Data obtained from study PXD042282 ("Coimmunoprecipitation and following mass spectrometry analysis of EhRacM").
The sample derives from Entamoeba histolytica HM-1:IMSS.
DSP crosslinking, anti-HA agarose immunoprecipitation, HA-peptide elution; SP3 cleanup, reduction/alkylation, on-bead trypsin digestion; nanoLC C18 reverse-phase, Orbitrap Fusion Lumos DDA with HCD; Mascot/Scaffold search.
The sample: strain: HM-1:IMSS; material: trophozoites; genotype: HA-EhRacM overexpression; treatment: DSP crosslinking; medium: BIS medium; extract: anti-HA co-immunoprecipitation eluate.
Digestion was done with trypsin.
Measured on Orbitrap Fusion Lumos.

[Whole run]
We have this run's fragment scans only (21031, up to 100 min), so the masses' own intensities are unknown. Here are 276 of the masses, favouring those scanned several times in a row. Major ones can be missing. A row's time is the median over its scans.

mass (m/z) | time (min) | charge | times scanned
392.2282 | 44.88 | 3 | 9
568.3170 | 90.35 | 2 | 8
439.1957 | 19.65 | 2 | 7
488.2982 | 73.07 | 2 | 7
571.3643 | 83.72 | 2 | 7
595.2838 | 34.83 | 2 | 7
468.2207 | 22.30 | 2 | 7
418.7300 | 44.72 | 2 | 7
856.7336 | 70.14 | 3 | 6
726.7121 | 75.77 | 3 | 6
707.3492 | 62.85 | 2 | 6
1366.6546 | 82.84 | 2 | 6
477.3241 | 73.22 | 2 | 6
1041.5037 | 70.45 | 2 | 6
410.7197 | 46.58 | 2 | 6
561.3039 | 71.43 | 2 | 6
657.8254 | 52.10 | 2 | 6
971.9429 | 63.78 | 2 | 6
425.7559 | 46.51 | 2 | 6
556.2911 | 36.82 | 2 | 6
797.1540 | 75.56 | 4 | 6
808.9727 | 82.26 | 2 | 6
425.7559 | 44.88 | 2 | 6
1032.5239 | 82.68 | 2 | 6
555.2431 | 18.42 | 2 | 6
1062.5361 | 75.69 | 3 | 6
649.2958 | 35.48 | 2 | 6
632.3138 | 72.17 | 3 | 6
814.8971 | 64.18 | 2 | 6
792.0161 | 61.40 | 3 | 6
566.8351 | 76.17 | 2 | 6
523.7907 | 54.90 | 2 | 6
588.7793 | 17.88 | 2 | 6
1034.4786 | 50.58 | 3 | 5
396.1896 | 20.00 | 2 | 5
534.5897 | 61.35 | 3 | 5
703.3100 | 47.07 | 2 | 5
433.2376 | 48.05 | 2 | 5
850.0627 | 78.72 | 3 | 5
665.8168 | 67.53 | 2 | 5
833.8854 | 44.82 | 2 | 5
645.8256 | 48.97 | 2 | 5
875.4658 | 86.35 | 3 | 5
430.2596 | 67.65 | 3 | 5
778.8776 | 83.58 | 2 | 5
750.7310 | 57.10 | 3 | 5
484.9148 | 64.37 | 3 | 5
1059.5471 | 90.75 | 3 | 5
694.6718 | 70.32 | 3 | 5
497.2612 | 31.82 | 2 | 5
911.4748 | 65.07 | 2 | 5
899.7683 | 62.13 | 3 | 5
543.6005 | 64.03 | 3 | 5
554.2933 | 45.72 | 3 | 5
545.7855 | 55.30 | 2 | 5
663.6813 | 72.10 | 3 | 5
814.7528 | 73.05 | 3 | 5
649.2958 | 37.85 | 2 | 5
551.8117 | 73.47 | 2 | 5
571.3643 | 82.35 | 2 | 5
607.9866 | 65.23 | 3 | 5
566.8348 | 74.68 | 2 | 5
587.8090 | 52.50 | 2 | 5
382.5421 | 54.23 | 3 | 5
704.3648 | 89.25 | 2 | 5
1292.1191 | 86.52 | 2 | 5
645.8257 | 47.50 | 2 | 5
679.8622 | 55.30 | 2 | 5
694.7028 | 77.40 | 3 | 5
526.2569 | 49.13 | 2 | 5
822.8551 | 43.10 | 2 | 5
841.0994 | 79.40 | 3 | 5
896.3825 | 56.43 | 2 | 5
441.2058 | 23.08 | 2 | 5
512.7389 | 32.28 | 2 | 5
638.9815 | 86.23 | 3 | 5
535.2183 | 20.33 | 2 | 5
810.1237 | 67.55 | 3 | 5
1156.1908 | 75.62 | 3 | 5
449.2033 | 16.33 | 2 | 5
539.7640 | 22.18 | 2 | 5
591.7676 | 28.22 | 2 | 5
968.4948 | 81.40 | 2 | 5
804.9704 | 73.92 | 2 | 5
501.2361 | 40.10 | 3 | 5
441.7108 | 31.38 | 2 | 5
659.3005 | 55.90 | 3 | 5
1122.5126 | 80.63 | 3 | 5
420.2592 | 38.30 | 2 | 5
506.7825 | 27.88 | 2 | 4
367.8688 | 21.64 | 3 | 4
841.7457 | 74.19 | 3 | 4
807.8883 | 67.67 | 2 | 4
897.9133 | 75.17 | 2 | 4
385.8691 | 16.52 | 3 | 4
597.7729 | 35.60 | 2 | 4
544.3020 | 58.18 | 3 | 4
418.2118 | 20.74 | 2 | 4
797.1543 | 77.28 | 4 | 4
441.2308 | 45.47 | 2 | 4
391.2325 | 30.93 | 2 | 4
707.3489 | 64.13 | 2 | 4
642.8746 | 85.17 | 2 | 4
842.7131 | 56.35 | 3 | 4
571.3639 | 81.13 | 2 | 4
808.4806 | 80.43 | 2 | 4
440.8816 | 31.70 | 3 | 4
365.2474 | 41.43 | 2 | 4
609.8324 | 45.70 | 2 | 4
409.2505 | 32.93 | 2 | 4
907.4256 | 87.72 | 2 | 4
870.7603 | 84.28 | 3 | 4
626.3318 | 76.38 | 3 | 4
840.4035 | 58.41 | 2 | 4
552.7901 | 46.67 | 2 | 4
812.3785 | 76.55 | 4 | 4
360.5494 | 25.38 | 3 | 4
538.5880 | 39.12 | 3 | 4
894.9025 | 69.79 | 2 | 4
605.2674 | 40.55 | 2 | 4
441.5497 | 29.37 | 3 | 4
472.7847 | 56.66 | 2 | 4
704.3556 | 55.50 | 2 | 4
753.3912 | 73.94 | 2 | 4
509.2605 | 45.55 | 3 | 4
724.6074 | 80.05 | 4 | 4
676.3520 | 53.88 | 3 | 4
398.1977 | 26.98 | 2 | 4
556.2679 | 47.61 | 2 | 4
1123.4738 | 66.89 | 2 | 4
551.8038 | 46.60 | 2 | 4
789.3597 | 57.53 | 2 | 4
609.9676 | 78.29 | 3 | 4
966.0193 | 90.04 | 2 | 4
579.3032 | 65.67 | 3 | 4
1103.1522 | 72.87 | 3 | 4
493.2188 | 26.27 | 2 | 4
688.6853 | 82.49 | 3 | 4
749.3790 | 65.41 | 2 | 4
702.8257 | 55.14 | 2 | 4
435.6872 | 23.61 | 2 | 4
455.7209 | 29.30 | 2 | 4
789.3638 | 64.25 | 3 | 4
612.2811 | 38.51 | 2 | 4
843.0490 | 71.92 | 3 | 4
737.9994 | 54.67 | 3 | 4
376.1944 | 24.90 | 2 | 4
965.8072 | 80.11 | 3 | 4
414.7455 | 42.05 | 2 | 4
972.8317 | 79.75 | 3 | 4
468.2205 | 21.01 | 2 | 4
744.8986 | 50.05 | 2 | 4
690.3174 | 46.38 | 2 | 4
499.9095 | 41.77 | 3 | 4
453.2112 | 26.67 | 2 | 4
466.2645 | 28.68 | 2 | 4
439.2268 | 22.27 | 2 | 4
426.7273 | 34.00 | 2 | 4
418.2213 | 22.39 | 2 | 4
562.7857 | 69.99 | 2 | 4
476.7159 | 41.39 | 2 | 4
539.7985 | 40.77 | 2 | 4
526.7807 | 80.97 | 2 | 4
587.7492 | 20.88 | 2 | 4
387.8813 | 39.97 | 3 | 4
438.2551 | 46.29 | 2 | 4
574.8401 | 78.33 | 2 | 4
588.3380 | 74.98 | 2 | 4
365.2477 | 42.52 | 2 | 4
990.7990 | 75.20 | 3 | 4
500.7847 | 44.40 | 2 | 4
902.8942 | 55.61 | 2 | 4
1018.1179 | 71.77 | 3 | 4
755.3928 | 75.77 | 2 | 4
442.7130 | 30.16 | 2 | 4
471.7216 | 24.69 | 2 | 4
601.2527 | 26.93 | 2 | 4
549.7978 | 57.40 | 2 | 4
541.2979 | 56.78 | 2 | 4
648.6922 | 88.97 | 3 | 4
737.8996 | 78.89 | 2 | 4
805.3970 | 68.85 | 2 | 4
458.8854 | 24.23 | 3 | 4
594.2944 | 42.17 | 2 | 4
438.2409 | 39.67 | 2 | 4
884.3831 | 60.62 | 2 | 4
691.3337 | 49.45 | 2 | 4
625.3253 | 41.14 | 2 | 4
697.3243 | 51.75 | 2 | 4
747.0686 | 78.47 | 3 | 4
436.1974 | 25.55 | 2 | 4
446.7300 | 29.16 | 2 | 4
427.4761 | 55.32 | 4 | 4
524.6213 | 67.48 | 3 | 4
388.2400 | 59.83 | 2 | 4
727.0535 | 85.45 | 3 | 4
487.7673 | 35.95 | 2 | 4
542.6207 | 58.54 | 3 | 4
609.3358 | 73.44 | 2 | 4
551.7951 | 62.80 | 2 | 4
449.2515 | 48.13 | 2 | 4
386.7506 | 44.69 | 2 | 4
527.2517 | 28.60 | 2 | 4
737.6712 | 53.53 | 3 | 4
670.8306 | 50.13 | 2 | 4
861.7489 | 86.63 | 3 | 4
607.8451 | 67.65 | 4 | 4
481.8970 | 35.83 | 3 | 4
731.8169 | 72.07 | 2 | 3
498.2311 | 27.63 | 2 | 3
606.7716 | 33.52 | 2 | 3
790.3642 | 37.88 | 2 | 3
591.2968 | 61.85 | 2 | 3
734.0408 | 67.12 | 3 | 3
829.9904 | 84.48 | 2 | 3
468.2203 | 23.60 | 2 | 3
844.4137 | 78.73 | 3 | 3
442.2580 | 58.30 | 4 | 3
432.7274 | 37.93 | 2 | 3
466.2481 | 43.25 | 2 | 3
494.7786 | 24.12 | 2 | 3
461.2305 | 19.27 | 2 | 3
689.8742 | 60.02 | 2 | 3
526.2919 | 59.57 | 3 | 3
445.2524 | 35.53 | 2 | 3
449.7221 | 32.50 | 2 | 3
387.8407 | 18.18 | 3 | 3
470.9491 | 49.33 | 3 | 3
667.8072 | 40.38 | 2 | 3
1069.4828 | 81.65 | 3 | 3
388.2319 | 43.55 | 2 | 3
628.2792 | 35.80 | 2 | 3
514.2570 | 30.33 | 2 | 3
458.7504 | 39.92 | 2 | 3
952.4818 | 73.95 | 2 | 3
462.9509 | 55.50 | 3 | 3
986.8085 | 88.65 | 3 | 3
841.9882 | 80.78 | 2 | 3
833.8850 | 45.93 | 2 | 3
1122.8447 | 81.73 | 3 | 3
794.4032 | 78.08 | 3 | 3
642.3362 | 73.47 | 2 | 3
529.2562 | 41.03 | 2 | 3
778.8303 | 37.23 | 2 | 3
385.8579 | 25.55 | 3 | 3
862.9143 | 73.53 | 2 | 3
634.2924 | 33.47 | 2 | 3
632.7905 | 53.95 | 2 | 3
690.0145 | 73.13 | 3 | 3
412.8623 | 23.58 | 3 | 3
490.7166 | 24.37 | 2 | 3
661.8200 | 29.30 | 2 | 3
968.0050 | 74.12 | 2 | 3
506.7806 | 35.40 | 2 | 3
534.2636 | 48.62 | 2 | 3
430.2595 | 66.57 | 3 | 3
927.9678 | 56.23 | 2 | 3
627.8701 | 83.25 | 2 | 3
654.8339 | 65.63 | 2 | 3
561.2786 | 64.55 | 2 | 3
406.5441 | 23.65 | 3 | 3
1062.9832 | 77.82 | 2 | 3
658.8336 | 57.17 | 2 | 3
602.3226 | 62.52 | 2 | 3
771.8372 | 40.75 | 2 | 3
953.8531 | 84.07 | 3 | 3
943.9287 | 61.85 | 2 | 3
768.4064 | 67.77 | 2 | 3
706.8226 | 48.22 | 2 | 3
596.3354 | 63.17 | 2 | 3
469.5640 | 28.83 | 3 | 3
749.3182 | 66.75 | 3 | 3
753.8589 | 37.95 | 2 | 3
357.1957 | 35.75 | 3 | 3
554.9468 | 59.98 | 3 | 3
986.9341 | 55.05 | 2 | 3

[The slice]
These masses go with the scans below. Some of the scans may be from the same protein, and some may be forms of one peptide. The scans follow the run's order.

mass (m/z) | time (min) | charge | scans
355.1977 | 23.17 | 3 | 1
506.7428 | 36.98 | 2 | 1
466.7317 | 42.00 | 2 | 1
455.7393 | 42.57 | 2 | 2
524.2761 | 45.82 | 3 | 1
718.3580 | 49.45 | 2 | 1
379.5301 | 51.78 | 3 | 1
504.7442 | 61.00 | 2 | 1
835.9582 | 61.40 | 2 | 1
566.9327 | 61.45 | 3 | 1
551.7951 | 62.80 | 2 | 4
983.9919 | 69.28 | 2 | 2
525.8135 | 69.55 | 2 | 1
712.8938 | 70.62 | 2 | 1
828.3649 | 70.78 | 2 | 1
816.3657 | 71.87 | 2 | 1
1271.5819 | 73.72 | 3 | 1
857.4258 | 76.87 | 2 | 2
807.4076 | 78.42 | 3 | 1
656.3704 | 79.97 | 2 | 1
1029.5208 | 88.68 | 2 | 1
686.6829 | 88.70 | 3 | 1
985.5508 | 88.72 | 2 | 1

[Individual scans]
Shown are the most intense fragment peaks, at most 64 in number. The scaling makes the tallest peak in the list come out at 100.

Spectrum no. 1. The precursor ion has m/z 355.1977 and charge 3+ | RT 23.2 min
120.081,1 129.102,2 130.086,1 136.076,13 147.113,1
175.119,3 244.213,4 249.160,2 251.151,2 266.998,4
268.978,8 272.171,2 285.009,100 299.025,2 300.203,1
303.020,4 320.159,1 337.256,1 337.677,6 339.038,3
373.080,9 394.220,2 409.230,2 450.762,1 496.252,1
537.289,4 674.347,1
Top candidate: YLLHQHPR (prob. 0.99)
Identified fragments: immonium Y at 136.08 | y(1) at 175.12 | a(2) at 249.16 | y(2) at 272.17 | y(5)++ at 337.68 | y(6)++ at 394.22 | y(3) at 409.23 | y(7)++ at 450.76 | y(4) at 537.29 | y(5) at 674.35

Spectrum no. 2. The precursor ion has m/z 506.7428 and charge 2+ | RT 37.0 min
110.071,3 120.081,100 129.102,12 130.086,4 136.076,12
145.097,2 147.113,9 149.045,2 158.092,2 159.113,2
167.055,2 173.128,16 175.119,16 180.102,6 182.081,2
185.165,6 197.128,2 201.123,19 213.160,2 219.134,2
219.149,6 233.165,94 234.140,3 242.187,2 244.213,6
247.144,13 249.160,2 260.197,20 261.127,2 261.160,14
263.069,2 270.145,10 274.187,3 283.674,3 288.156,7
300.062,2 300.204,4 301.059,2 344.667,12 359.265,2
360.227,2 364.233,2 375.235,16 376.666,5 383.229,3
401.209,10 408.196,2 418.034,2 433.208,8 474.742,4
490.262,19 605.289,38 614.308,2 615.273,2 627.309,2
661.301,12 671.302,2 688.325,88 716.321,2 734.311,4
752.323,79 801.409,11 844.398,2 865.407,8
Top candidate: FIM(ox)DDTVR (prob. 0.99)
Identified fragments: immonium F at 120.08 | y(1)-NH3 at 158.09 | internal TV-CO at 173.13 | y(1) at 175.12 | internal TV at 201.12 | a(2) at 233.17 | internal IM(ox) at 261.13 | b(2) at 261.16 | internal M(ox)D at 263.07 | y(2) at 274.19 | y(6)-CH4SO++ at 344.67 | y(3) at 375.24 | y(6)++ at 376.67 | y(7)-CH4SO++ at 401.21 | b(3) at 408.20 | y(7)++ at 433.21 | precursor-CH4SO++ at 474.74 | y(4) at 490.26 | y(5) at 605.29 | y(6)-CH4SO at 688.33 | y(6)-H2O at 734.31 | y(6) at 752.32 | y(7)-CH4SO at 801.41 | y(7) at 865.41

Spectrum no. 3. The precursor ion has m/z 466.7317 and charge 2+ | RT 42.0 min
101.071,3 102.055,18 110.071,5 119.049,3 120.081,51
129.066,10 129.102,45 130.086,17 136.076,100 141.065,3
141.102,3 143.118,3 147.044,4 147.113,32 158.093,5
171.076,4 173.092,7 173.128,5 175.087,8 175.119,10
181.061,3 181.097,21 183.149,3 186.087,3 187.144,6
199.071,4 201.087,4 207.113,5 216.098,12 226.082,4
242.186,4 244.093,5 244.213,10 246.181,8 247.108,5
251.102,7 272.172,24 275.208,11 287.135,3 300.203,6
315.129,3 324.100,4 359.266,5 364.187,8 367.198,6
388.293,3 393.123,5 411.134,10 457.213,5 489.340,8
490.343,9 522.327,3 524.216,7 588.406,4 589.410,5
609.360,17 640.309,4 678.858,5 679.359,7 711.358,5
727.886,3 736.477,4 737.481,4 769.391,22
Top candidate: YC(cam)SYLVK (prob. 0.99)
Identified fragments: y(1)-H2O at 129.10 | y(1)-NH3 at 130.09 | immonium Y at 136.08 | y(1) at 147.11 | y(2) at 246.18 | b(2) at 324.10 | y(3) at 359.27 | internal SYL at 364.19 | b(3)-H2O at 393.12 | b(3) at 411.13 | y(4) at 522.33 | internal C(cam)SYL at 524.22 | y(5) at 609.36 | y(6) at 769.39

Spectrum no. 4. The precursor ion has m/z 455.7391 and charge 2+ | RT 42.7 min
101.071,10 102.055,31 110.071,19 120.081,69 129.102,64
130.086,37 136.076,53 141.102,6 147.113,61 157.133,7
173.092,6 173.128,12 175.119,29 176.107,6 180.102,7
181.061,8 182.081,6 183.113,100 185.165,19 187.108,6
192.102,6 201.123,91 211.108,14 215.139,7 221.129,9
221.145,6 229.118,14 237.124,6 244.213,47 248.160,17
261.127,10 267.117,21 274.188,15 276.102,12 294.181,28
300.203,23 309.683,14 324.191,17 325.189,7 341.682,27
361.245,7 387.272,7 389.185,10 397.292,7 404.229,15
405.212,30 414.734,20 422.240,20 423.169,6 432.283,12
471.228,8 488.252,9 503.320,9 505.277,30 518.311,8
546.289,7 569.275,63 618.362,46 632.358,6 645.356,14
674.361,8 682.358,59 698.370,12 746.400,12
Top candidate: EVLM(ox)QFK (prob. 0.99)
Identified fragments: immonium Q at 101.07 | a(1) at 102.06 | immonium F at 120.08 | y(1)-H2O at 129.10 | y(1)-NH3 at 130.09 | y(1) at 147.11 | a(2) at 201.12 | b(2)-H2O at 211.11 | b(2) at 229.12 | internal LM(ox) at 261.13 | internal M(ox)Q at 276.10 | y(2) at 294.18 | y(5)-CH4SO++ at 309.68 | b(3)-H2O at 324.19 | y(5)++ at 341.68 | internal LM(ox)Q at 389.19 | y(3)-H2O at 404.23 | y(3)-NH3 at 405.21 | y(3) at 422.24 | internal M(ox)QF at 423.17 | b(4)-H2O at 471.23 | internal VLM(ox)Q at 488.25 | y(4)-CH4SO at 505.28 | y(4) at 569.28 | y(5)-CH4SO at 618.36 | y(5) at 682.36

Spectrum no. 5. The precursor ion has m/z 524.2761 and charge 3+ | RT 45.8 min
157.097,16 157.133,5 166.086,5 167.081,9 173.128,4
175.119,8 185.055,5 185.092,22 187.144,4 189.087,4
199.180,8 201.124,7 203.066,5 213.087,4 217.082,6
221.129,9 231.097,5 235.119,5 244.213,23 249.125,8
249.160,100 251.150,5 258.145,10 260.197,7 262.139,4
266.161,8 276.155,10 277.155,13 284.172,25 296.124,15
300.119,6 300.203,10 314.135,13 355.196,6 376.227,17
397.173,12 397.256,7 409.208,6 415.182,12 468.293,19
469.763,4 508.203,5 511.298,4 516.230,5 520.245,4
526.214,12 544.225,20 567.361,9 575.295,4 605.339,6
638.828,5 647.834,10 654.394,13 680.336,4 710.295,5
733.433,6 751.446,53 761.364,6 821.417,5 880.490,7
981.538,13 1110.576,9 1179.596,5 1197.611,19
Top candidate: YIPSETEPSVALHK (prob. 0.99)
Identified fragments: internal PS-CO at 157.10 | internal PS-H2O at 167.08 | internal PS at 185.09 | internal SE-CO at 189.09 | internal ET-H2O at 213.09 | internal SE at 217.08 | internal ET at 231.10 | a(2) at 249.16 | internal LH at 251.15 | internal SVA at 258.15 | y(2)-H2O at 266.16 | b(2) at 277.16 | y(2) at 284.17 | internal PSE-H2O at 296.12 | internal PSE at 314.14 | internal PSVA at 355.20 | y(7)++ at 376.23 | y(3) at 397.26 | internal PSET at 415.18 | y(4) at 468.29 | internal PSETE at 544.23 | y(5) at 567.36 | internal PSVALH at 605.34 | y(12)-H2O++ at 638.83 | y(12)++ at 647.83 | y(6) at 654.39 | y(7)-H2O at 733.43 | y(7) at 751.45 | y(8) at 880.49 | y(9) at 981.54 | y(10) at 1110.58 | y(11)-H2O at 1179.60 | y(11) at 1197.61

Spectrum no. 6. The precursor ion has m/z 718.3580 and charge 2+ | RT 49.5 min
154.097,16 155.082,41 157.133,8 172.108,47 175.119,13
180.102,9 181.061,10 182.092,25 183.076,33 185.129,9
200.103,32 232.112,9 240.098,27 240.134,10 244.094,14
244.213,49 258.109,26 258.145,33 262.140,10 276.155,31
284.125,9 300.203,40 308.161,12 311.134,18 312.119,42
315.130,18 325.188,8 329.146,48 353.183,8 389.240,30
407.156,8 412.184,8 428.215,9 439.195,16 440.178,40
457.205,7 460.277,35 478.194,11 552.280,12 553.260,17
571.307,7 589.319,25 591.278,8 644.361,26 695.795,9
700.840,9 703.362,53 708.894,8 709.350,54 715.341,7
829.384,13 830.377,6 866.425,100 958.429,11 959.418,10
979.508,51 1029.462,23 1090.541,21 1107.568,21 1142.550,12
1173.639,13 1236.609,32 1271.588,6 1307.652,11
Top candidate: QAEQLYNEALEK (prob. 0.99)
Identified fragments: internal AL-CO at 157.13 | a(2) at 172.11 | b(2)-H2O at 182.09 | b(2)-NH3 at 183.08 | internal AL at 185.13 | b(2) at 200.10 | internal EQ-H2O at 240.10 | internal NE at 244.09 | internal EQ at 258.11 | y(2)-H2O at 258.15 | y(2) at 276.16 | b(3)-H2O at 311.13 | b(3)-NH3 at 312.12 | internal NEA at 315.13 | b(3) at 329.15 | y(3) at 389.24 | internal YNE at 407.16 | internal NEAL at 428.22 | b(4)-H2O at 439.20 | b(4)-NH3 at 440.18 | b(4) at 457.21 | y(4) at 460.28 | internal YNEA at 478.19 | b(5)-H2O at 552.28 | b(5)-NH3 at 553.26 | y(5)-H2O at 571.31 | y(5) at 589.32 | y(6) at 703.36 | precursor-H2O++ at 709.35 | b(6)-H2O at 715.34 | b(7)-H2O at 829.38 | y(7) at 866.43 | b(8)-H2O at 958.43 | b(8)-NH3 at 959.42 | y(8) at 979.51 | b(9)-H2O at 1029.46 | y(9)-NH3 at 1090.54 | y(9) at 1107.57 | b(10)-H2O at 1142.55 | y(10) at 1236.61 | b(11)-H2O at 1271.59 | y(11) at 1307.65

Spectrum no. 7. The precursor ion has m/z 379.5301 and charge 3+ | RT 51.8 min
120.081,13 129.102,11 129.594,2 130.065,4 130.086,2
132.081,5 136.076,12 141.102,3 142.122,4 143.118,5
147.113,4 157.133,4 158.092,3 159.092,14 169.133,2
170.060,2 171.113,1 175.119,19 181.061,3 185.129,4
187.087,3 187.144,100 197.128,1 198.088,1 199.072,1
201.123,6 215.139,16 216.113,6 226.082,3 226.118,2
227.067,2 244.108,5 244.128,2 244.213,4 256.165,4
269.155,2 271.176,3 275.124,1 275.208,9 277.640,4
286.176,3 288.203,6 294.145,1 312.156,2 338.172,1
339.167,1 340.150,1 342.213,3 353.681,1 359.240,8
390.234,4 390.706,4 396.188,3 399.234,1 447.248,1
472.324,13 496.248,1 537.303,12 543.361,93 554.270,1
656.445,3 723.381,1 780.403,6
Top candidate: QDIGWFDKK (prob. 0.99)
Identified fragments: immonium F at 120.08 | y(1)-H2O at 129.10 | y(2)-NH3++ at 129.59 | y(1)-NH3 at 130.09 | y(1) at 147.11 | immonium W at 159.09 | b(2)-H2O at 226.08 | b(2)-NH3 at 227.07 | y(4)++ at 269.16 | y(2) at 275.21 | b(3)-H2O at 339.17 | b(3)-NH3 at 340.15 | y(5)-NH3++ at 353.68 | y(3) at 390.23 | y(6)++ at 390.71 | b(4)-H2O at 396.19 | y(7)++ at 447.25 | y(8)-NH3++ at 496.25 | y(4) at 537.30 | y(5) at 723.38 | y(6) at 780.40
Another precursor seems to contribute: TIALAIR, 2+, precursor 379.25. Ions: y(1) at 175.12 | b(2) at 215.14 | b(3) at 286.18 | y(2) at 288.20 | y(3) at 359.24 | y(4) at 472.32 | y(5) at 543.36 | y(6) at 656.45

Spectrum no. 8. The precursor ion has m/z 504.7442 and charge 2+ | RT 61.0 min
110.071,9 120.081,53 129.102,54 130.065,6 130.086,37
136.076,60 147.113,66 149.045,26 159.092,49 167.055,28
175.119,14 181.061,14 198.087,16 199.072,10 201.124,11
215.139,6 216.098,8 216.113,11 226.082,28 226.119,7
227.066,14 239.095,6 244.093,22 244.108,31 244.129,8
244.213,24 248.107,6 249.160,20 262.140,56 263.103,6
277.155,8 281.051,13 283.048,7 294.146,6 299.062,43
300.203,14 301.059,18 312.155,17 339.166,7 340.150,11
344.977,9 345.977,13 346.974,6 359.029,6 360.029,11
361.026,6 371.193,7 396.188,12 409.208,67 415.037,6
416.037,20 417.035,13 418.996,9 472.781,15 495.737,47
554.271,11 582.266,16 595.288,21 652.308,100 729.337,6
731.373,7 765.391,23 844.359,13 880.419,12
Relative to scan 7, the neutral mass is about 128.09 Da lighter. Shared peaks include that scan's y(1). Shifted by that mass: that scan's y(3) to 262.14 (y(2) here), y(4) to 409.21 (y(3) here), y(5) to 595.29 (y(4) here), y(6) to 652.31 (y(5) here).
Top candidate: QDIGWFDK (prob. 0.99)
Identified fragments: immonium F at 120.08 | y(1)-H2O at 129.10 | y(1)-NH3 at 130.09 | y(1) at 147.11 | immonium W at 159.09 | a(2) at 216.10 | internal GW-CO at 216.11 | b(2)-H2O at 226.08 | b(2)-NH3 at 227.07 | b(2) at 244.09 | internal GW at 244.11 | y(2)-H2O at 244.13 | y(2) at 262.14 | internal FD at 263.10 | b(3)-H2O at 339.17 | b(3)-NH3 at 340.15 | b(4)-H2O at 396.19 | y(3) at 409.21 | precursor-H2O++ at 495.74 | b(5)-H2O at 582.27 | y(4) at 595.29 | y(5) at 652.31 | b(6)-H2O at 729.34 | y(6) at 765.39 | b(7)-H2O at 844.36 | y(7) at 880.42

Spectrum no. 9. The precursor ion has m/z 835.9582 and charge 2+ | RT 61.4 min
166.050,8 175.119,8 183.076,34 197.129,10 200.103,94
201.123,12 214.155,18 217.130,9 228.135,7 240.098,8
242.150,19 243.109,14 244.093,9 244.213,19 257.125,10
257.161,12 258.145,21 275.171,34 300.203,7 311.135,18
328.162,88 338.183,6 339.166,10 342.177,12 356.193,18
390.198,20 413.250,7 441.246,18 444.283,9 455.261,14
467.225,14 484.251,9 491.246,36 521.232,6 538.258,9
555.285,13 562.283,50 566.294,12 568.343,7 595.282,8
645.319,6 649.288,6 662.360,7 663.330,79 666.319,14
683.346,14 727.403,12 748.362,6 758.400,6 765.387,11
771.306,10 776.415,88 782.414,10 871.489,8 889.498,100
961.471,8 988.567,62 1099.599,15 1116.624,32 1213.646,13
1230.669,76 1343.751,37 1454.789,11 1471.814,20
Top candidate: AQQLNQVILTATDQK (prob. 0.99)
Identified fragments: b(2)-NH3 at 183.08 | b(2) at 200.10 | internal QL-CO at 214.16 | internal LN at 228.14 | internal QL at 242.15 | internal NQ at 243.11 | internal DQ at 244.09 | internal QQ at 257.13 | y(2)-H2O at 257.16 | y(2)-NH3 at 258.15 | y(2) at 275.17 | b(3)-NH3 at 311.14 | b(3) at 328.16 | internal NQV at 342.18 | internal QLN at 356.19 | y(3) at 390.20 | a(4) at 413.25 | b(4) at 441.25 | internal LNQV at 455.26 | internal QQLN at 484.25 | y(4) at 491.25 | b(5)-NH3 at 538.26 | b(5) at 555.29 | y(5) at 562.28 | y(6)-H2O at 645.32 | y(6) at 663.33 | b(6)-NH3 at 666.32 | b(6) at 683.35 | y(13)-H2O++ at 727.40 | y(7)-H2O at 758.40 | b(7)-NH3 at 765.39 | y(7) at 776.42 | b(7) at 782.41 | y(8)-H2O at 871.49 | y(8) at 889.50 | y(9) at 988.57 | y(10)-NH3 at 1099.60 | y(10) at 1116.62 | y(11)-NH3 at 1213.65 | y(11) at 1230.67 | y(12) at 1343.75 | y(13)-NH3 at 1454.79 | y(13) at 1471.81

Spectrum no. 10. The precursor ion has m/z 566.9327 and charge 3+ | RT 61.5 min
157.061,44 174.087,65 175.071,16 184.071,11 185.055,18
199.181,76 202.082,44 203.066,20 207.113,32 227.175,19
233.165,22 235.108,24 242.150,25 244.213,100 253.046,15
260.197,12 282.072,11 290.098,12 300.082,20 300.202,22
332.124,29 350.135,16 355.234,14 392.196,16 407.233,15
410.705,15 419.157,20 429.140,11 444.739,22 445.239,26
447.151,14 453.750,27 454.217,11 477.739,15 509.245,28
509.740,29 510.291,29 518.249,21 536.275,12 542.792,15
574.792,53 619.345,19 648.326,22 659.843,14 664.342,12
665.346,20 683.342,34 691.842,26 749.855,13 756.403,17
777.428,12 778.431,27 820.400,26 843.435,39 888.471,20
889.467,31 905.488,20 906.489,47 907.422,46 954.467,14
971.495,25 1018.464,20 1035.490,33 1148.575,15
Top candidate: NSDSFIQSHFEM(ox)LK (prob. 0.99)
Identified fragments: a(2) at 174.09 | b(2)-H2O at 184.07 | b(2)-NH3 at 185.06 | b(2) at 202.08 | y(2) at 260.20 | internal SDS at 290.10 | b(3)-NH3 at 300.08 | internal DSF-H2O at 332.12 | internal DSF at 350.14 | y(3) at 407.23 | y(6)++ at 410.71 | y(7)++ at 454.22 | y(8)-H2O++ at 509.25 | y(8)-NH3++ at 509.74 | y(8)++ at 518.25 | y(4) at 536.28 | y(9)-CH4SO++ at 542.79 | y(9)++ at 574.79 | y(5)-CH4SO at 619.35 | y(10)++ at 648.33 | y(11)-CH4SO++ at 659.84 | y(5) at 683.34 | y(11)++ at 691.84 | y(6)-CH4SO at 756.40 | y(6) at 820.40 | y(7)-CH4SO at 843.44 | y(8)-CH4SO at 971.50 | y(8)-NH3 at 1018.46 | y(8) at 1035.49 | y(9) at 1148.58

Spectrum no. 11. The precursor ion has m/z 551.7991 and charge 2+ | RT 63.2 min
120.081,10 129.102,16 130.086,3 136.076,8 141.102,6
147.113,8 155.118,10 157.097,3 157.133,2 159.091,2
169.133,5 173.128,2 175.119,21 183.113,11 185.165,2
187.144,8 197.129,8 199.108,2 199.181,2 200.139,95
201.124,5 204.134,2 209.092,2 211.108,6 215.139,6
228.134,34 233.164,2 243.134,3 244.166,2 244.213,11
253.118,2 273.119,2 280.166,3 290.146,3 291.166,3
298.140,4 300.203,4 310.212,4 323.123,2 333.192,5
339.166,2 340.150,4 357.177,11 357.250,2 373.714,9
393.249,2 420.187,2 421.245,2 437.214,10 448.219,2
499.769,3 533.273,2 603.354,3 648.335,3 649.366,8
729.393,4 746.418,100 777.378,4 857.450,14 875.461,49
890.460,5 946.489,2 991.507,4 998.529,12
Top candidate: NIEPVLFDR (prob. 0.99)
Identified fragments: immonium F at 120.08 | internal PV-CO at 169.13 | y(1) at 175.12 | internal PV at 197.13 | a(2) at 200.14 | b(2)-NH3 at 211.11 | internal IE-CO at 215.14 | b(2) at 228.13 | internal IE at 243.13 | y(2)-NH3 at 273.12 | y(2) at 290.15 | internal PVL at 310.21 | b(3)-H2O at 339.17 | b(3)-NH3 at 340.15 | b(3) at 357.18 | y(6)++ at 373.71 | y(3)-NH3 at 420.19 | y(3) at 437.21 | y(4)-NH3 at 533.27 | y(5) at 649.37 | y(6)-NH3 at 729.39 | y(6) at 746.42 | y(7)-H2O at 857.45 | y(7) at 875.46

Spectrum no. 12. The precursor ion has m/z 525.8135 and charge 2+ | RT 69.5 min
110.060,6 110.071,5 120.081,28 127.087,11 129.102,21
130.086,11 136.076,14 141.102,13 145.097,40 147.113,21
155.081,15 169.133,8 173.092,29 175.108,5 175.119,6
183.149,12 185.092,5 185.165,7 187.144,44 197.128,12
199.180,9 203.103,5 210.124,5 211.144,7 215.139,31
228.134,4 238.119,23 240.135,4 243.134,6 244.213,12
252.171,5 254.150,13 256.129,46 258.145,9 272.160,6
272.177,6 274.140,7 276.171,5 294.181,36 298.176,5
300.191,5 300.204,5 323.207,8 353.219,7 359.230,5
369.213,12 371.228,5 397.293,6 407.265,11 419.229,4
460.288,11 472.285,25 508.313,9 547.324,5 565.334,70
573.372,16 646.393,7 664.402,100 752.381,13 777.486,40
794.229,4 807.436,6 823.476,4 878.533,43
Top candidate: ATTLVGTLFK (prob. 0.99)
Identified fragments: immonium F at 120.08 | y(1)-H2O at 129.10 | y(1)-NH3 at 130.09 | a(2) at 145.10 | y(1) at 147.11 | b(2)-H2O at 155.08 | b(2) at 173.09 | internal TT-CO at 175.11 | internal TT-H2O at 185.09 | internal TL-CO at 187.14 | internal TL-H2O at 197.13 | internal TT at 203.10 | internal TL at 215.14 | internal VGT-H2O at 240.14 | internal GTL-H2O at 254.15 | b(3)-H2O at 256.13 | internal VGT at 258.15 | internal GTL at 272.16 | b(3) at 274.14 | y(2)-H2O at 276.17 | y(2) at 294.18 | b(4)-H2O at 369.21 | internal TLVG at 371.23 | y(3) at 407.27 | internal GTLF at 419.23 | y(4) at 508.31 | y(5)-H2O at 547.32 | y(5) at 565.33 | y(6)-H2O at 646.39 | y(6) at 664.40 | y(7) at 777.49 | y(8) at 878.53

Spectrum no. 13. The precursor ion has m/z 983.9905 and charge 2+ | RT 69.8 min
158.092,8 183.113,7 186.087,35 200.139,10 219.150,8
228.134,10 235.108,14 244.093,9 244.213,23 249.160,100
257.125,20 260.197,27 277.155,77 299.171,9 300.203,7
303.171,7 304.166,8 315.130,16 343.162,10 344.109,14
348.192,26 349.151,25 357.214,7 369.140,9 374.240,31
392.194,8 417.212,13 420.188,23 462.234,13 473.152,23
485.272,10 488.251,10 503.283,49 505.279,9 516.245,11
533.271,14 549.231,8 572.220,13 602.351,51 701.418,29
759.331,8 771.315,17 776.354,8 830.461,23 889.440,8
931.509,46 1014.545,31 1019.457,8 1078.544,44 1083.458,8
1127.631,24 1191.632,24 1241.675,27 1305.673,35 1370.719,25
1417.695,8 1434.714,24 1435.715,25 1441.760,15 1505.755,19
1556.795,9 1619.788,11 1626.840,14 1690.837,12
Top candidate: IYANAENLM(ox)TEVVENIK (prob. 0.99)
Identified fragments: internal AN-CO at 158.09 | internal AN at 186.09 | internal NL-CO at 200.14 | internal NL at 228.13 | internal YA at 235.11 | internal EN at 244.09 | a(2) at 249.16 | internal ANA at 257.13 | y(2) at 260.20 | b(2) at 277.16 | internal NAE at 315.13 | internal VEN at 343.16 | b(3) at 348.19 | internal YAN at 349.15 | y(3)-NH3 at 357.21 | y(3) at 374.24 | internal YANA at 420.19 | b(4) at 462.23 | y(4)-H2O at 485.27 | y(4) at 503.28 | a(5) at 505.28 | b(5)-NH3 at 516.25 | b(5) at 533.27 | y(5) at 602.35 | y(6) at 701.42 | b(7)-NH3 at 759.33 | b(7) at 776.35 | y(7) at 830.46 | b(8) at 889.44 | y(8) at 931.51 | y(9)-CH4SO at 1014.55 | b(9)-NH3 at 1019.46 | y(9) at 1078.54 | y(10)-CH4SO at 1127.63 | y(10) at 1191.63 | y(11)-CH4SO at 1241.68 | y(11) at 1305.67 | y(12)-CH4SO at 1370.72 | y(12)-NH3 at 1417.70 | y(12) at 1434.71 | y(12) isotope at 1435.72 | y(13)-CH4SO at 1441.76 | y(13) at 1505.76 | y(14) at 1619.79 | y(15)-CH4SO at 1626.84 | y(15) at 1690.84

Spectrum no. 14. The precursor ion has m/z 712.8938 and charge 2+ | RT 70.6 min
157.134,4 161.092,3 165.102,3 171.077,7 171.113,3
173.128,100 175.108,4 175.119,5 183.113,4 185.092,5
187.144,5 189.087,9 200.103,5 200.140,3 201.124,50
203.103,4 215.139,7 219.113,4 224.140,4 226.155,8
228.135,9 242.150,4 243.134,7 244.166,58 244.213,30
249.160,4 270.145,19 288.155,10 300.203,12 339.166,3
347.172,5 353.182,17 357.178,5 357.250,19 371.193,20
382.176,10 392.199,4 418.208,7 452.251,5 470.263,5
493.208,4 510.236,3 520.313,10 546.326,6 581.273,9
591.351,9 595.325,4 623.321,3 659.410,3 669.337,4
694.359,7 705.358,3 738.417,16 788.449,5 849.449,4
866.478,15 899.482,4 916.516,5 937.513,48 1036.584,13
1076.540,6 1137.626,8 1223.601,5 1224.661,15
Top candidate: SLSTVAQFAYLPK (prob. 0.99)
Identified fragments: internal ST-CO at 161.09 | internal ST-H2O at 171.08 | internal VA at 171.11 | a(2) at 173.13 | b(2)-H2O at 183.11 | internal ST at 189.09 | internal AQ at 200.10 | b(2) at 201.12 | internal FA at 219.11 | y(2)-H2O at 226.16 | y(2) at 244.17 | b(3)-H2O at 270.15 | b(3) at 288.16 | internal AQF at 347.17 | y(3) at 357.25 | b(4)-H2O at 371.19 | internal FAY at 382.18 | internal AQFA at 418.21 | b(5)-H2O at 470.26 | internal QFAY at 510.24 | y(4) at 520.31 | y(5) at 591.35 | y(6) at 738.42 | y(7)-NH3 at 849.45 | y(7) at 866.48 | y(8) at 937.51 | y(9) at 1036.58 | y(10) at 1137.63 | y(11) at 1224.66
Another precursor seems to contribute: TTFC(cam)QEIANTLK, 2+, precursor 713.36. Ions: b(2) at 203.10 | y(5) at 546.33 | y(6) at 659.41 | y(7) at 788.45 | y(9) at 1076.54 | y(10) at 1223.60

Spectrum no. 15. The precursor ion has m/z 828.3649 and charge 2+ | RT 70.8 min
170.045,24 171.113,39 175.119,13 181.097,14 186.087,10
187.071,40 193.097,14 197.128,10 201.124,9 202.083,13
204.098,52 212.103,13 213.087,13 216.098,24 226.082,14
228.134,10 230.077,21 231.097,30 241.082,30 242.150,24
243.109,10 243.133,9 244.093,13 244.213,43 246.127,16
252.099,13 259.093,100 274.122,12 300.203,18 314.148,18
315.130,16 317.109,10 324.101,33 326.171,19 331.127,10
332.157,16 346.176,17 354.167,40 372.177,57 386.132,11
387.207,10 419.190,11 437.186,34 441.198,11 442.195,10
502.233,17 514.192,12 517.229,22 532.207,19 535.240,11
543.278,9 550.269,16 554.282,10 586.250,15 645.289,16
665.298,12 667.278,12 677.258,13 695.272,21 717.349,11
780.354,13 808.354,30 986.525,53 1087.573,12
Top candidate: EEIYC(cam)LLDNSSQNA (prob. 0.99)
Identified fragments: y(2)-H2O at 186.09 | y(2)-NH3 at 187.07 | y(2) at 204.10 | a(2) at 231.10 | b(2)-H2O at 241.08 | b(2) at 259.09 | y(3)-H2O at 314.15 | y(3)-NH3 at 315.13 | internal DNS at 317.11 | y(3) at 332.16 | b(3)-H2O at 354.17 | b(3) at 372.18 | internal C(cam)LL at 387.21 | y(4) at 419.19 | internal IYC(cam) at 437.19 | internal C(cam)LLD at 502.23 | b(4)-H2O at 517.23 | b(4) at 535.24 | internal IYC(cam)L at 550.27 | a(5) at 667.28 | b(5)-H2O at 677.26 | b(5) at 695.27 | b(6) at 808.35

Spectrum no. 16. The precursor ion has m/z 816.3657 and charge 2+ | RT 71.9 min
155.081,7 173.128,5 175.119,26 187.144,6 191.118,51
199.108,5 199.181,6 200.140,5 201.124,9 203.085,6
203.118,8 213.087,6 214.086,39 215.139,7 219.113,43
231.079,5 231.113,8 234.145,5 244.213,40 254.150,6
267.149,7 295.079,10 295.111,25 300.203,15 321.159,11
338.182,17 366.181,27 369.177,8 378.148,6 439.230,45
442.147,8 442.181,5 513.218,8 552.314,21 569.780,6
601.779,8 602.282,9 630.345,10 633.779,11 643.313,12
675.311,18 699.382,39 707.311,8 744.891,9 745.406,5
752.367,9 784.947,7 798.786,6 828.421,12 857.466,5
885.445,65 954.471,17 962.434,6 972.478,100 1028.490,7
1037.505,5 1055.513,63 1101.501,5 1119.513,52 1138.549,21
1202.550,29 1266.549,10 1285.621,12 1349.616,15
Top candidate: AFFM(ox)M(ox)SGEFLTYR (prob. 0.99)
Identified fragments: y(1) at 175.12 | internal LT-CO at 187.14 | a(2) at 191.12 | internal LT at 215.14 | b(2) at 219.11 | internal M(ox)M(ox) at 295.08 | internal FM(ox) at 295.11 | y(2)-NH3 at 321.16 | y(2) at 338.18 | b(3) at 366.18 | y(3) at 439.23 | internal FM(ox)M(ox) at 442.15 | internal FFM(ox) at 442.18 | b(4) at 513.22 | y(4) at 552.31 | y(10)-CH4SO++ at 601.78 | y(10)-CH4SO++ isotope at 602.28 | y(10)++ at 633.78 | y(11)-CH4SO++ at 675.31 | y(5) at 699.38 | y(11)++ at 707.31 | y(6) at 828.42 | y(7) at 885.45 | y(8)-H2O at 954.47 | y(8) at 972.48 | y(9)-CH4SO at 1055.51 | y(9)-H2O at 1101.50 | y(9) at 1119.51 | y(10)-CH4SO at 1202.55 | y(10) at 1266.55 | y(11)-CH4SO at 1349.62

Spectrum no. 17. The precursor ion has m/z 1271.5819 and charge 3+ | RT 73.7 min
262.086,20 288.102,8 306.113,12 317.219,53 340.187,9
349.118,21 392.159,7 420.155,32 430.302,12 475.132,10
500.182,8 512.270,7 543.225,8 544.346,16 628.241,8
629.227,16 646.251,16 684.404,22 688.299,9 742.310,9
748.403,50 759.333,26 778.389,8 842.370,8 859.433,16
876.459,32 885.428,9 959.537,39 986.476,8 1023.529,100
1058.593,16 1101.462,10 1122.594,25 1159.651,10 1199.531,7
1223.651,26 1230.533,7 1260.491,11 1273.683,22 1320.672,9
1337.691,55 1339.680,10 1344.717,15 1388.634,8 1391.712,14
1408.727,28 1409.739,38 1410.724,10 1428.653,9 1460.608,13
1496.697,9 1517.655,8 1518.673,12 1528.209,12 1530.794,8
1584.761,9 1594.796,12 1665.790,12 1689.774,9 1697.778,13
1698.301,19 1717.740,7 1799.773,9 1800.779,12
Top candidate: ASM(ox)NPEITVGDKEEQVDDEDWANTVFQGM(ox)NIGIK (prob. 0.99)
Identified fragments: internal M(ox)N at 262.09 | b(3)-H2O at 288.10 | b(3) at 306.11 | y(3) at 317.22 | internal PEI at 340.19 | internal SM(ox)N at 349.12 | a(4) at 392.16 | b(4) at 420.16 | y(4) at 430.30 | internal DDED at 475.13 | b(5)-NH3 at 500.18 | y(9)++ at 512.27 | y(5) at 544.35 | b(6)-H2O at 628.24 | b(6)-NH3 at 629.23 | b(6) at 646.25 | y(7)-CH4SO at 684.40 | b(7)-NH3 at 742.31 | y(7) at 748.40 | b(7) at 759.33 | b(8)-H2O at 842.37 | y(8)-NH3 at 859.43 | y(8) at 876.46 | y(9)-CH4SO at 959.54 | y(9) at 1023.53 | b(20)-NH3++ at 1101.46 | y(10) at 1122.59 | y(11)-CH4SO at 1159.65 | y(11) at 1223.65 | y(12)-CH4SO at 1273.68 | y(12)-NH3 at 1320.67 | y(12) at 1337.69 | b(13) at 1388.63 | y(13)-NH3 at 1391.71 | y(13) at 1408.73 | y(13) isotope at 1409.74 | y(14) at 1594.80

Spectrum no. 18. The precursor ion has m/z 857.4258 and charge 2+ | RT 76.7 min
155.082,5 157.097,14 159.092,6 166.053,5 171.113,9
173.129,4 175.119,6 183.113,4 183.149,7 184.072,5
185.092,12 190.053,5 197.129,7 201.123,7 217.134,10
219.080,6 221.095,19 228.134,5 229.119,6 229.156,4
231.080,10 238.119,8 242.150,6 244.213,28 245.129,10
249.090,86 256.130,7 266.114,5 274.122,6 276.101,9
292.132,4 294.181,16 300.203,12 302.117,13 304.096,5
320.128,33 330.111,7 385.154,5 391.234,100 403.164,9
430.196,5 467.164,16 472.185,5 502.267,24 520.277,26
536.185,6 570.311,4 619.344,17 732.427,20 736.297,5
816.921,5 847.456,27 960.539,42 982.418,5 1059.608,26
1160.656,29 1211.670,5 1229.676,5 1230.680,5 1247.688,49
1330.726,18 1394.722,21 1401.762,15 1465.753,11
Top candidate: M(ox)TAM(ox)STVLDIVEPFK (prob. 0.99)
Identified fragments: internal TV-CO at 173.13 | internal TV-H2O at 183.11 | b(2)-CH4SO at 185.09 | internal TV at 201.12 | internal PF-CO at 217.13 | internal AM(ox) at 219.08 | a(2) at 221.10 | internal LD at 229.12 | b(2)-H2O at 231.08 | internal PF at 245.13 | b(2) at 249.09 | b(3)-CH4SO at 256.13 | a(3) at 292.13 | y(2) at 294.18 | b(3)-H2O at 302.12 | b(3) at 320.13 | y(3) at 391.23 | b(4)-CH4SO at 403.16 | b(4) at 467.16 | y(4)-H2O at 502.27 | y(4) at 520.28 | b(5)-H2O at 536.19 | y(5) at 619.34 | y(6) at 732.43 | b(7)-H2O at 736.30 | y(7) at 847.46 | y(8) at 960.54 | b(9) at 982.42 | y(9) at 1059.61 | y(10) at 1160.66 | y(11)-H2O at 1229.68 | y(11)-H2O isotope at 1230.68 | y(11) at 1247.69 | y(12)-CH4SO at 1330.73 | y(12) at 1394.72 | y(13)-CH4SO at 1401.76 | y(13) at 1465.75

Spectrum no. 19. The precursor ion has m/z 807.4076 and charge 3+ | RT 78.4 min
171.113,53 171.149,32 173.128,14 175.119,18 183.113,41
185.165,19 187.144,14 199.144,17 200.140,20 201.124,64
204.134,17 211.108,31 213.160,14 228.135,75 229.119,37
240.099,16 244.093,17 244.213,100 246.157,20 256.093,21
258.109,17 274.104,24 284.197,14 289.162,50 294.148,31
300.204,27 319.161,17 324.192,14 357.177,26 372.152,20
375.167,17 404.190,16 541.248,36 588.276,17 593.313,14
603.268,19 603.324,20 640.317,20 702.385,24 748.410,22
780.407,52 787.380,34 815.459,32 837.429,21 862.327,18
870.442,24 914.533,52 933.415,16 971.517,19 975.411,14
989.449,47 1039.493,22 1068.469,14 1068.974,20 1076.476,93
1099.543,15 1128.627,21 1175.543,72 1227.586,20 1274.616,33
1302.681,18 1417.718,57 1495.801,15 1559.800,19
Top candidate: LNEQYVNPYNTILHQWIM(ox)K (prob. 0.90)
Identified fragments: a(2) at 200.14 | b(2)-NH3 at 211.11 | b(2) at 228.14 | y(2) at 294.15 | b(3) at 357.18 | y(4) at 593.31 | y(12)-CH4SO++ at 748.41 | y(12)++ at 780.41 | y(13)++ at 837.43 | y(7) at 971.52 | y(12)-CH4SO at 1495.80 | y(12) at 1559.80

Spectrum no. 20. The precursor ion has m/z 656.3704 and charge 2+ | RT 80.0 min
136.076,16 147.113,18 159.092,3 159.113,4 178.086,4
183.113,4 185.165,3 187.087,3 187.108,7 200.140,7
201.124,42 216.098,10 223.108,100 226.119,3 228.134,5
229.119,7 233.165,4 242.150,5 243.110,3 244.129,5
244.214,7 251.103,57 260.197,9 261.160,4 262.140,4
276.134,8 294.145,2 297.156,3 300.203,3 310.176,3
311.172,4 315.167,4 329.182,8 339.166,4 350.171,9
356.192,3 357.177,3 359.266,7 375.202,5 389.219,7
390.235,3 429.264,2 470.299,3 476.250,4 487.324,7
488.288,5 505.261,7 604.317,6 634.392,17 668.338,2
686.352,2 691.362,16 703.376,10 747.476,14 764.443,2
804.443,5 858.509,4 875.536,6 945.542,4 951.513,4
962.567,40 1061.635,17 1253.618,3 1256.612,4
Top candidate: SYVSQIFQVIK (prob. 0.99)
Identified fragments: immonium Y at 136.08 | y(1) at 147.11 | internal VS-CO at 159.11 | internal VS at 187.11 | internal QV-CO at 200.14 | internal SQ at 216.10 | a(2) at 223.11 | internal QV at 228.13 | internal IF-CO at 233.17 | internal QI at 242.15 | b(2) at 251.10 | y(2) at 260.20 | internal IF at 261.16 | internal FQ at 276.13 | internal VSQ-H2O at 297.16 | internal SQI-H2O at 311.17 | internal VSQ at 315.17 | internal SQI at 329.18 | b(3) at 350.17 | y(3) at 359.27 | internal FQV at 375.20 | internal QIF at 389.22 | y(4)-NH3 at 470.30 | internal SQIF at 476.25 | y(4) at 487.32 | internal IFQV at 488.29 | y(5) at 634.39 | y(6) at 747.48 | y(7)-NH3 at 858.51 | y(7) at 875.54 | y(8)-NH3 at 945.54 | y(8) at 962.57 | y(9) at 1061.64

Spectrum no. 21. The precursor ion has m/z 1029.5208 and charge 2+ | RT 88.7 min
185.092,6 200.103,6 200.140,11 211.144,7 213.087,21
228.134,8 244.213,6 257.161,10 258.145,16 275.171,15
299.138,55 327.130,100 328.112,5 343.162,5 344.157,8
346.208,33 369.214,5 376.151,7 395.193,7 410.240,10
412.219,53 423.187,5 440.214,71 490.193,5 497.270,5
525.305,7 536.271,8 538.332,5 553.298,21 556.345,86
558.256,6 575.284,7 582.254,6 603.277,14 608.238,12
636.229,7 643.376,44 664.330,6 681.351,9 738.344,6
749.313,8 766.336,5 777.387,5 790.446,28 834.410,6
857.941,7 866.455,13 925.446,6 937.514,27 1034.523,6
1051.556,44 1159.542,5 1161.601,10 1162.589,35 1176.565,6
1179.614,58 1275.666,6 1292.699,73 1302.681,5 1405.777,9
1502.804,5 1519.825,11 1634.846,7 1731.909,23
Top candidate: YYPDNIIQNFFSPLAQK (prob. 0.99)
Identified fragments: internal SP at 185.09 | internal AQ at 200.10 | internal NI-CO at 200.14 | internal PL at 211.14 | internal PD at 213.09 | internal NI at 228.13 | y(2)-H2O at 257.16 | y(2)-NH3 at 258.15 | y(2) at 275.17 | a(2) at 299.14 | b(2) at 327.13 | internal DNI at 343.16 | y(3) at 346.21 | internal SPLA at 369.21 | internal YPD at 376.15 | internal PLAQ at 410.24 | internal PDNI at 440.21 | internal YPDN at 490.19 | internal PDNII at 553.30 | y(5) at 556.35 | b(5)-NH3 at 636.23 | y(6) at 643.38 | internal PDNIIQ at 681.35 | a(6) at 738.34 | b(6)-NH3 at 749.31 | b(6) at 766.34 | y(7) at 790.45 | y(15)-NH3++ at 857.94 | y(15)++ at 866.46 | y(8) at 937.51 | y(9)-NH3 at 1034.52 | y(9) at 1051.56 | y(10)-H2O at 1161.60 | y(10)-NH3 at 1162.59 | y(10) at 1179.61 | y(11)-NH3 at 1275.67 | y(11) at 1292.70 | y(12) at 1405.78 | y(13)-NH3 at 1502.80 | y(13) at 1519.83 | y(14) at 1634.85 | y(15) at 1731.91

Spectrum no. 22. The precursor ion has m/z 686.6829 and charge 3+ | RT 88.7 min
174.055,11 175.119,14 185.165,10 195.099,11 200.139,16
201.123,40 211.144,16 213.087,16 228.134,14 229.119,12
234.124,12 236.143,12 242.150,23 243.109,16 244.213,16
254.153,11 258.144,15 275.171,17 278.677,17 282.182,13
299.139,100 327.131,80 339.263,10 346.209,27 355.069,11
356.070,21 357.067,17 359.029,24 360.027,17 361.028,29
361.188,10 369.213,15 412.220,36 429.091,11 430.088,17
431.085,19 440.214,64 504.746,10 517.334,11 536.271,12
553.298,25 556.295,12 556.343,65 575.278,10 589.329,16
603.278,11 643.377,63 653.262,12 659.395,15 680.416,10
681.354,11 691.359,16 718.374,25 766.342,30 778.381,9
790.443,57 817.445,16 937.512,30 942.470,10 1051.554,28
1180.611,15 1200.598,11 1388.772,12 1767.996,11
The same neutral mass as scan 21, at another charge and at about the same time. Recurring here: scan 21's b(6), y(2), y(3), y(5), y(6), y(7), y(8) and y(9).
Top candidate: YYPDNIIQNFFSPLAQK (prob. 0.99)
Identified fragments: internal NI-CO at 200.14 | internal PL at 211.14 | internal PD at 213.09 | internal NI at 228.13 | internal IQ at 242.15 | internal QN at 243.11 | y(2)-NH3 at 258.14 | y(2) at 275.17 | y(5)++ at 278.68 | internal PLA at 282.18 | a(2) at 299.14 | b(2) at 327.13 | y(3) at 346.21 | internal SPLA at 369.21 | internal PDNI at 440.21 | internal PDNII at 553.30 | y(5) at 556.34 | y(6) at 643.38 | b(5) at 653.26 | internal PDNIIQ at 681.35 | b(6) at 766.34 | y(7) at 790.44 | y(8) at 937.51 | y(9) at 1051.55 | y(12)-NH3 at 1388.77

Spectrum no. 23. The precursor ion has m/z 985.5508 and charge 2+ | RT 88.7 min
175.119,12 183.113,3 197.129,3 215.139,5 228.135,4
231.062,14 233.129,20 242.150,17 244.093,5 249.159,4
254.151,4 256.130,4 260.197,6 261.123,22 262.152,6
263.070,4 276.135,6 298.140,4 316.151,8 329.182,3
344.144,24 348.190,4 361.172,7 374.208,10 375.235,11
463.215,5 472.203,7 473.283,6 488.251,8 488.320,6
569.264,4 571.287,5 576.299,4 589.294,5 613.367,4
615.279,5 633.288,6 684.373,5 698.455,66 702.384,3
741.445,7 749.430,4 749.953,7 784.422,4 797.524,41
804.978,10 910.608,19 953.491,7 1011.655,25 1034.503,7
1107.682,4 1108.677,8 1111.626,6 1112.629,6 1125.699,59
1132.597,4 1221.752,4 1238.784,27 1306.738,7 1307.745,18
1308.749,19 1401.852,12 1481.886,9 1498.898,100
Top candidate: DDIQPYLNTIVPIIISR (prob. 0.99)
Identified fragments: y(1) at 175.12 | internal VP at 197.13 | internal TI at 215.14 | internal LN at 228.14 | b(2) at 231.06 | internal PY-CO at 233.13 | internal IQ at 242.15 | internal PY at 261.12 | y(2) at 262.15 | a(3) at 316.15 | internal LNT at 329.18 | b(3) at 344.14 | internal PYL at 374.21 | y(3) at 375.24 | b(4) at 472.20 | internal PYLN at 488.25 | y(4) at 488.32 | internal PYLNT at 589.29 | y(6) at 698.46 | internal PYLNTI at 702.38 | y(13)-NH3++ at 741.45 | y(13)++ at 749.95 | y(7) at 797.52 | y(14)-H2O++ at 804.98 | y(8) at 910.61 | y(9) at 1011.66 | y(10)-H2O at 1107.68 | y(10)-NH3 at 1108.68 | y(10) at 1125.70 | y(11)-NH3 at 1221.75 | y(11) at 1238.78 | y(12) at 1401.85 | y(13) at 1498.90

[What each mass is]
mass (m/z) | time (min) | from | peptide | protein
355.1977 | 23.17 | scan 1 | YLLHQHPR | Importin beta family protein 3 (C4LXB7)
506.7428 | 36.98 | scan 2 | FIM(ox)DDTVR | Importin beta family protein 3 (C4LXB7)
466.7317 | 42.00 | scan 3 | YC(cam)SYLVK | p-glycoprotein 6, putative (B1N2J5)
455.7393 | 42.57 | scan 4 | EVLM(ox)QFK | Importin beta family protein 3 (C4LXB7)
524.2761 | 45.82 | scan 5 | YIPSETEPSVALHK | Importin beta family protein 3 (C4LXB7)
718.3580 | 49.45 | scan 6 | QAEQLYNEALEK | Importin beta family protein 3 (C4LXB7)
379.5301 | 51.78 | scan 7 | QDIGWFDKK | p-glycoprotein 6, putative (B1N2J5)
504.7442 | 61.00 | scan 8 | QDIGWFDK | p-glycoprotein 6, putative (B1N2J5)
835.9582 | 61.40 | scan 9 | AQQLNQVILTATDQK | Importin beta family protein 3 (C4LXB7)
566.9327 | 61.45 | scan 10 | NSDSFIQSHFEM(ox)LK | Importin beta family protein 3 (C4LXB7)
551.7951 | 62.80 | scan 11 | NIEPVLFDR | Importin beta family protein 3 (C4LXB7)
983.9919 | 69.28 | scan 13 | IYANAENLM(ox)TEVVENIK | p-glycoprotein 6, putative (B1N2J5)
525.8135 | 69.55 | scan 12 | ATTLVGTLFK | Importin beta family protein 3 (C4LXB7)
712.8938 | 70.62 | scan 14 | SLSTVAQFAYLPK | Importin beta family protein 3 (C4LXB7)
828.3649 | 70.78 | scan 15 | EEIYC(cam)LLDNSSQNA | Importin beta family protein 3 (C4LXB7)
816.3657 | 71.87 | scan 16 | AFFM(ox)M(ox)SGEFLTYR | p-glycoprotein 6, putative (B1N2J5)
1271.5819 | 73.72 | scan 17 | ASM(ox)NPEITVGDKEEQVDDEDWANTVFQGM(ox)NIGIK | Importin beta family protein 3 (C4LXB7)
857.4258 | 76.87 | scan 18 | M(ox)TAM(ox)STVLDIVEPFK | Importin beta family protein 3 (C4LXB7)
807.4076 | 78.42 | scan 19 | LNEQYVNPYNTILHQWIM(ox)K | Importin beta family protein 3 (C4LXB7)
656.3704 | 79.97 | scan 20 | SYVSQIFQVIK | Importin beta family protein 3 (C4LXB7)
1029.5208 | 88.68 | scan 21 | YYPDNIIQNFFSPLAQK | Importin beta family protein 3 (C4LXB7)
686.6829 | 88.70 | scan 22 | YYPDNIIQNFFSPLAQK | Importin beta family protein 3 (C4LXB7)
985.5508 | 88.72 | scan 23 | DDIQPYLNTIVPIIISR | Importin beta family protein 3 (C4LXB7)

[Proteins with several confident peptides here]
- Scans 1, 2, 4, 5, 6, 9, 10, 11, 12, 14, 15, 17, 18, 19, 20, 21, 22 and 23: 17 peptides of Importin beta family protein 3 (EHI_098340, C4LXB7). These scans cover residues 20-45, 66-74, 236-248, 277-291, 399-406, 428-438, 527-541, 611-661, 702-709, 712-721, 755-768, 852-870, 932-948, 1057-1063 and 1084-1097 of its 1097 residues.
- Scans 3, 7, 8, 13 and 16: 5 peptides of p-glycoprotein 6, putative (EHI_050640, B1N2J5). These scans cover residues 66-78, 90-98, 180-196 and 211-217 of its 451 residues.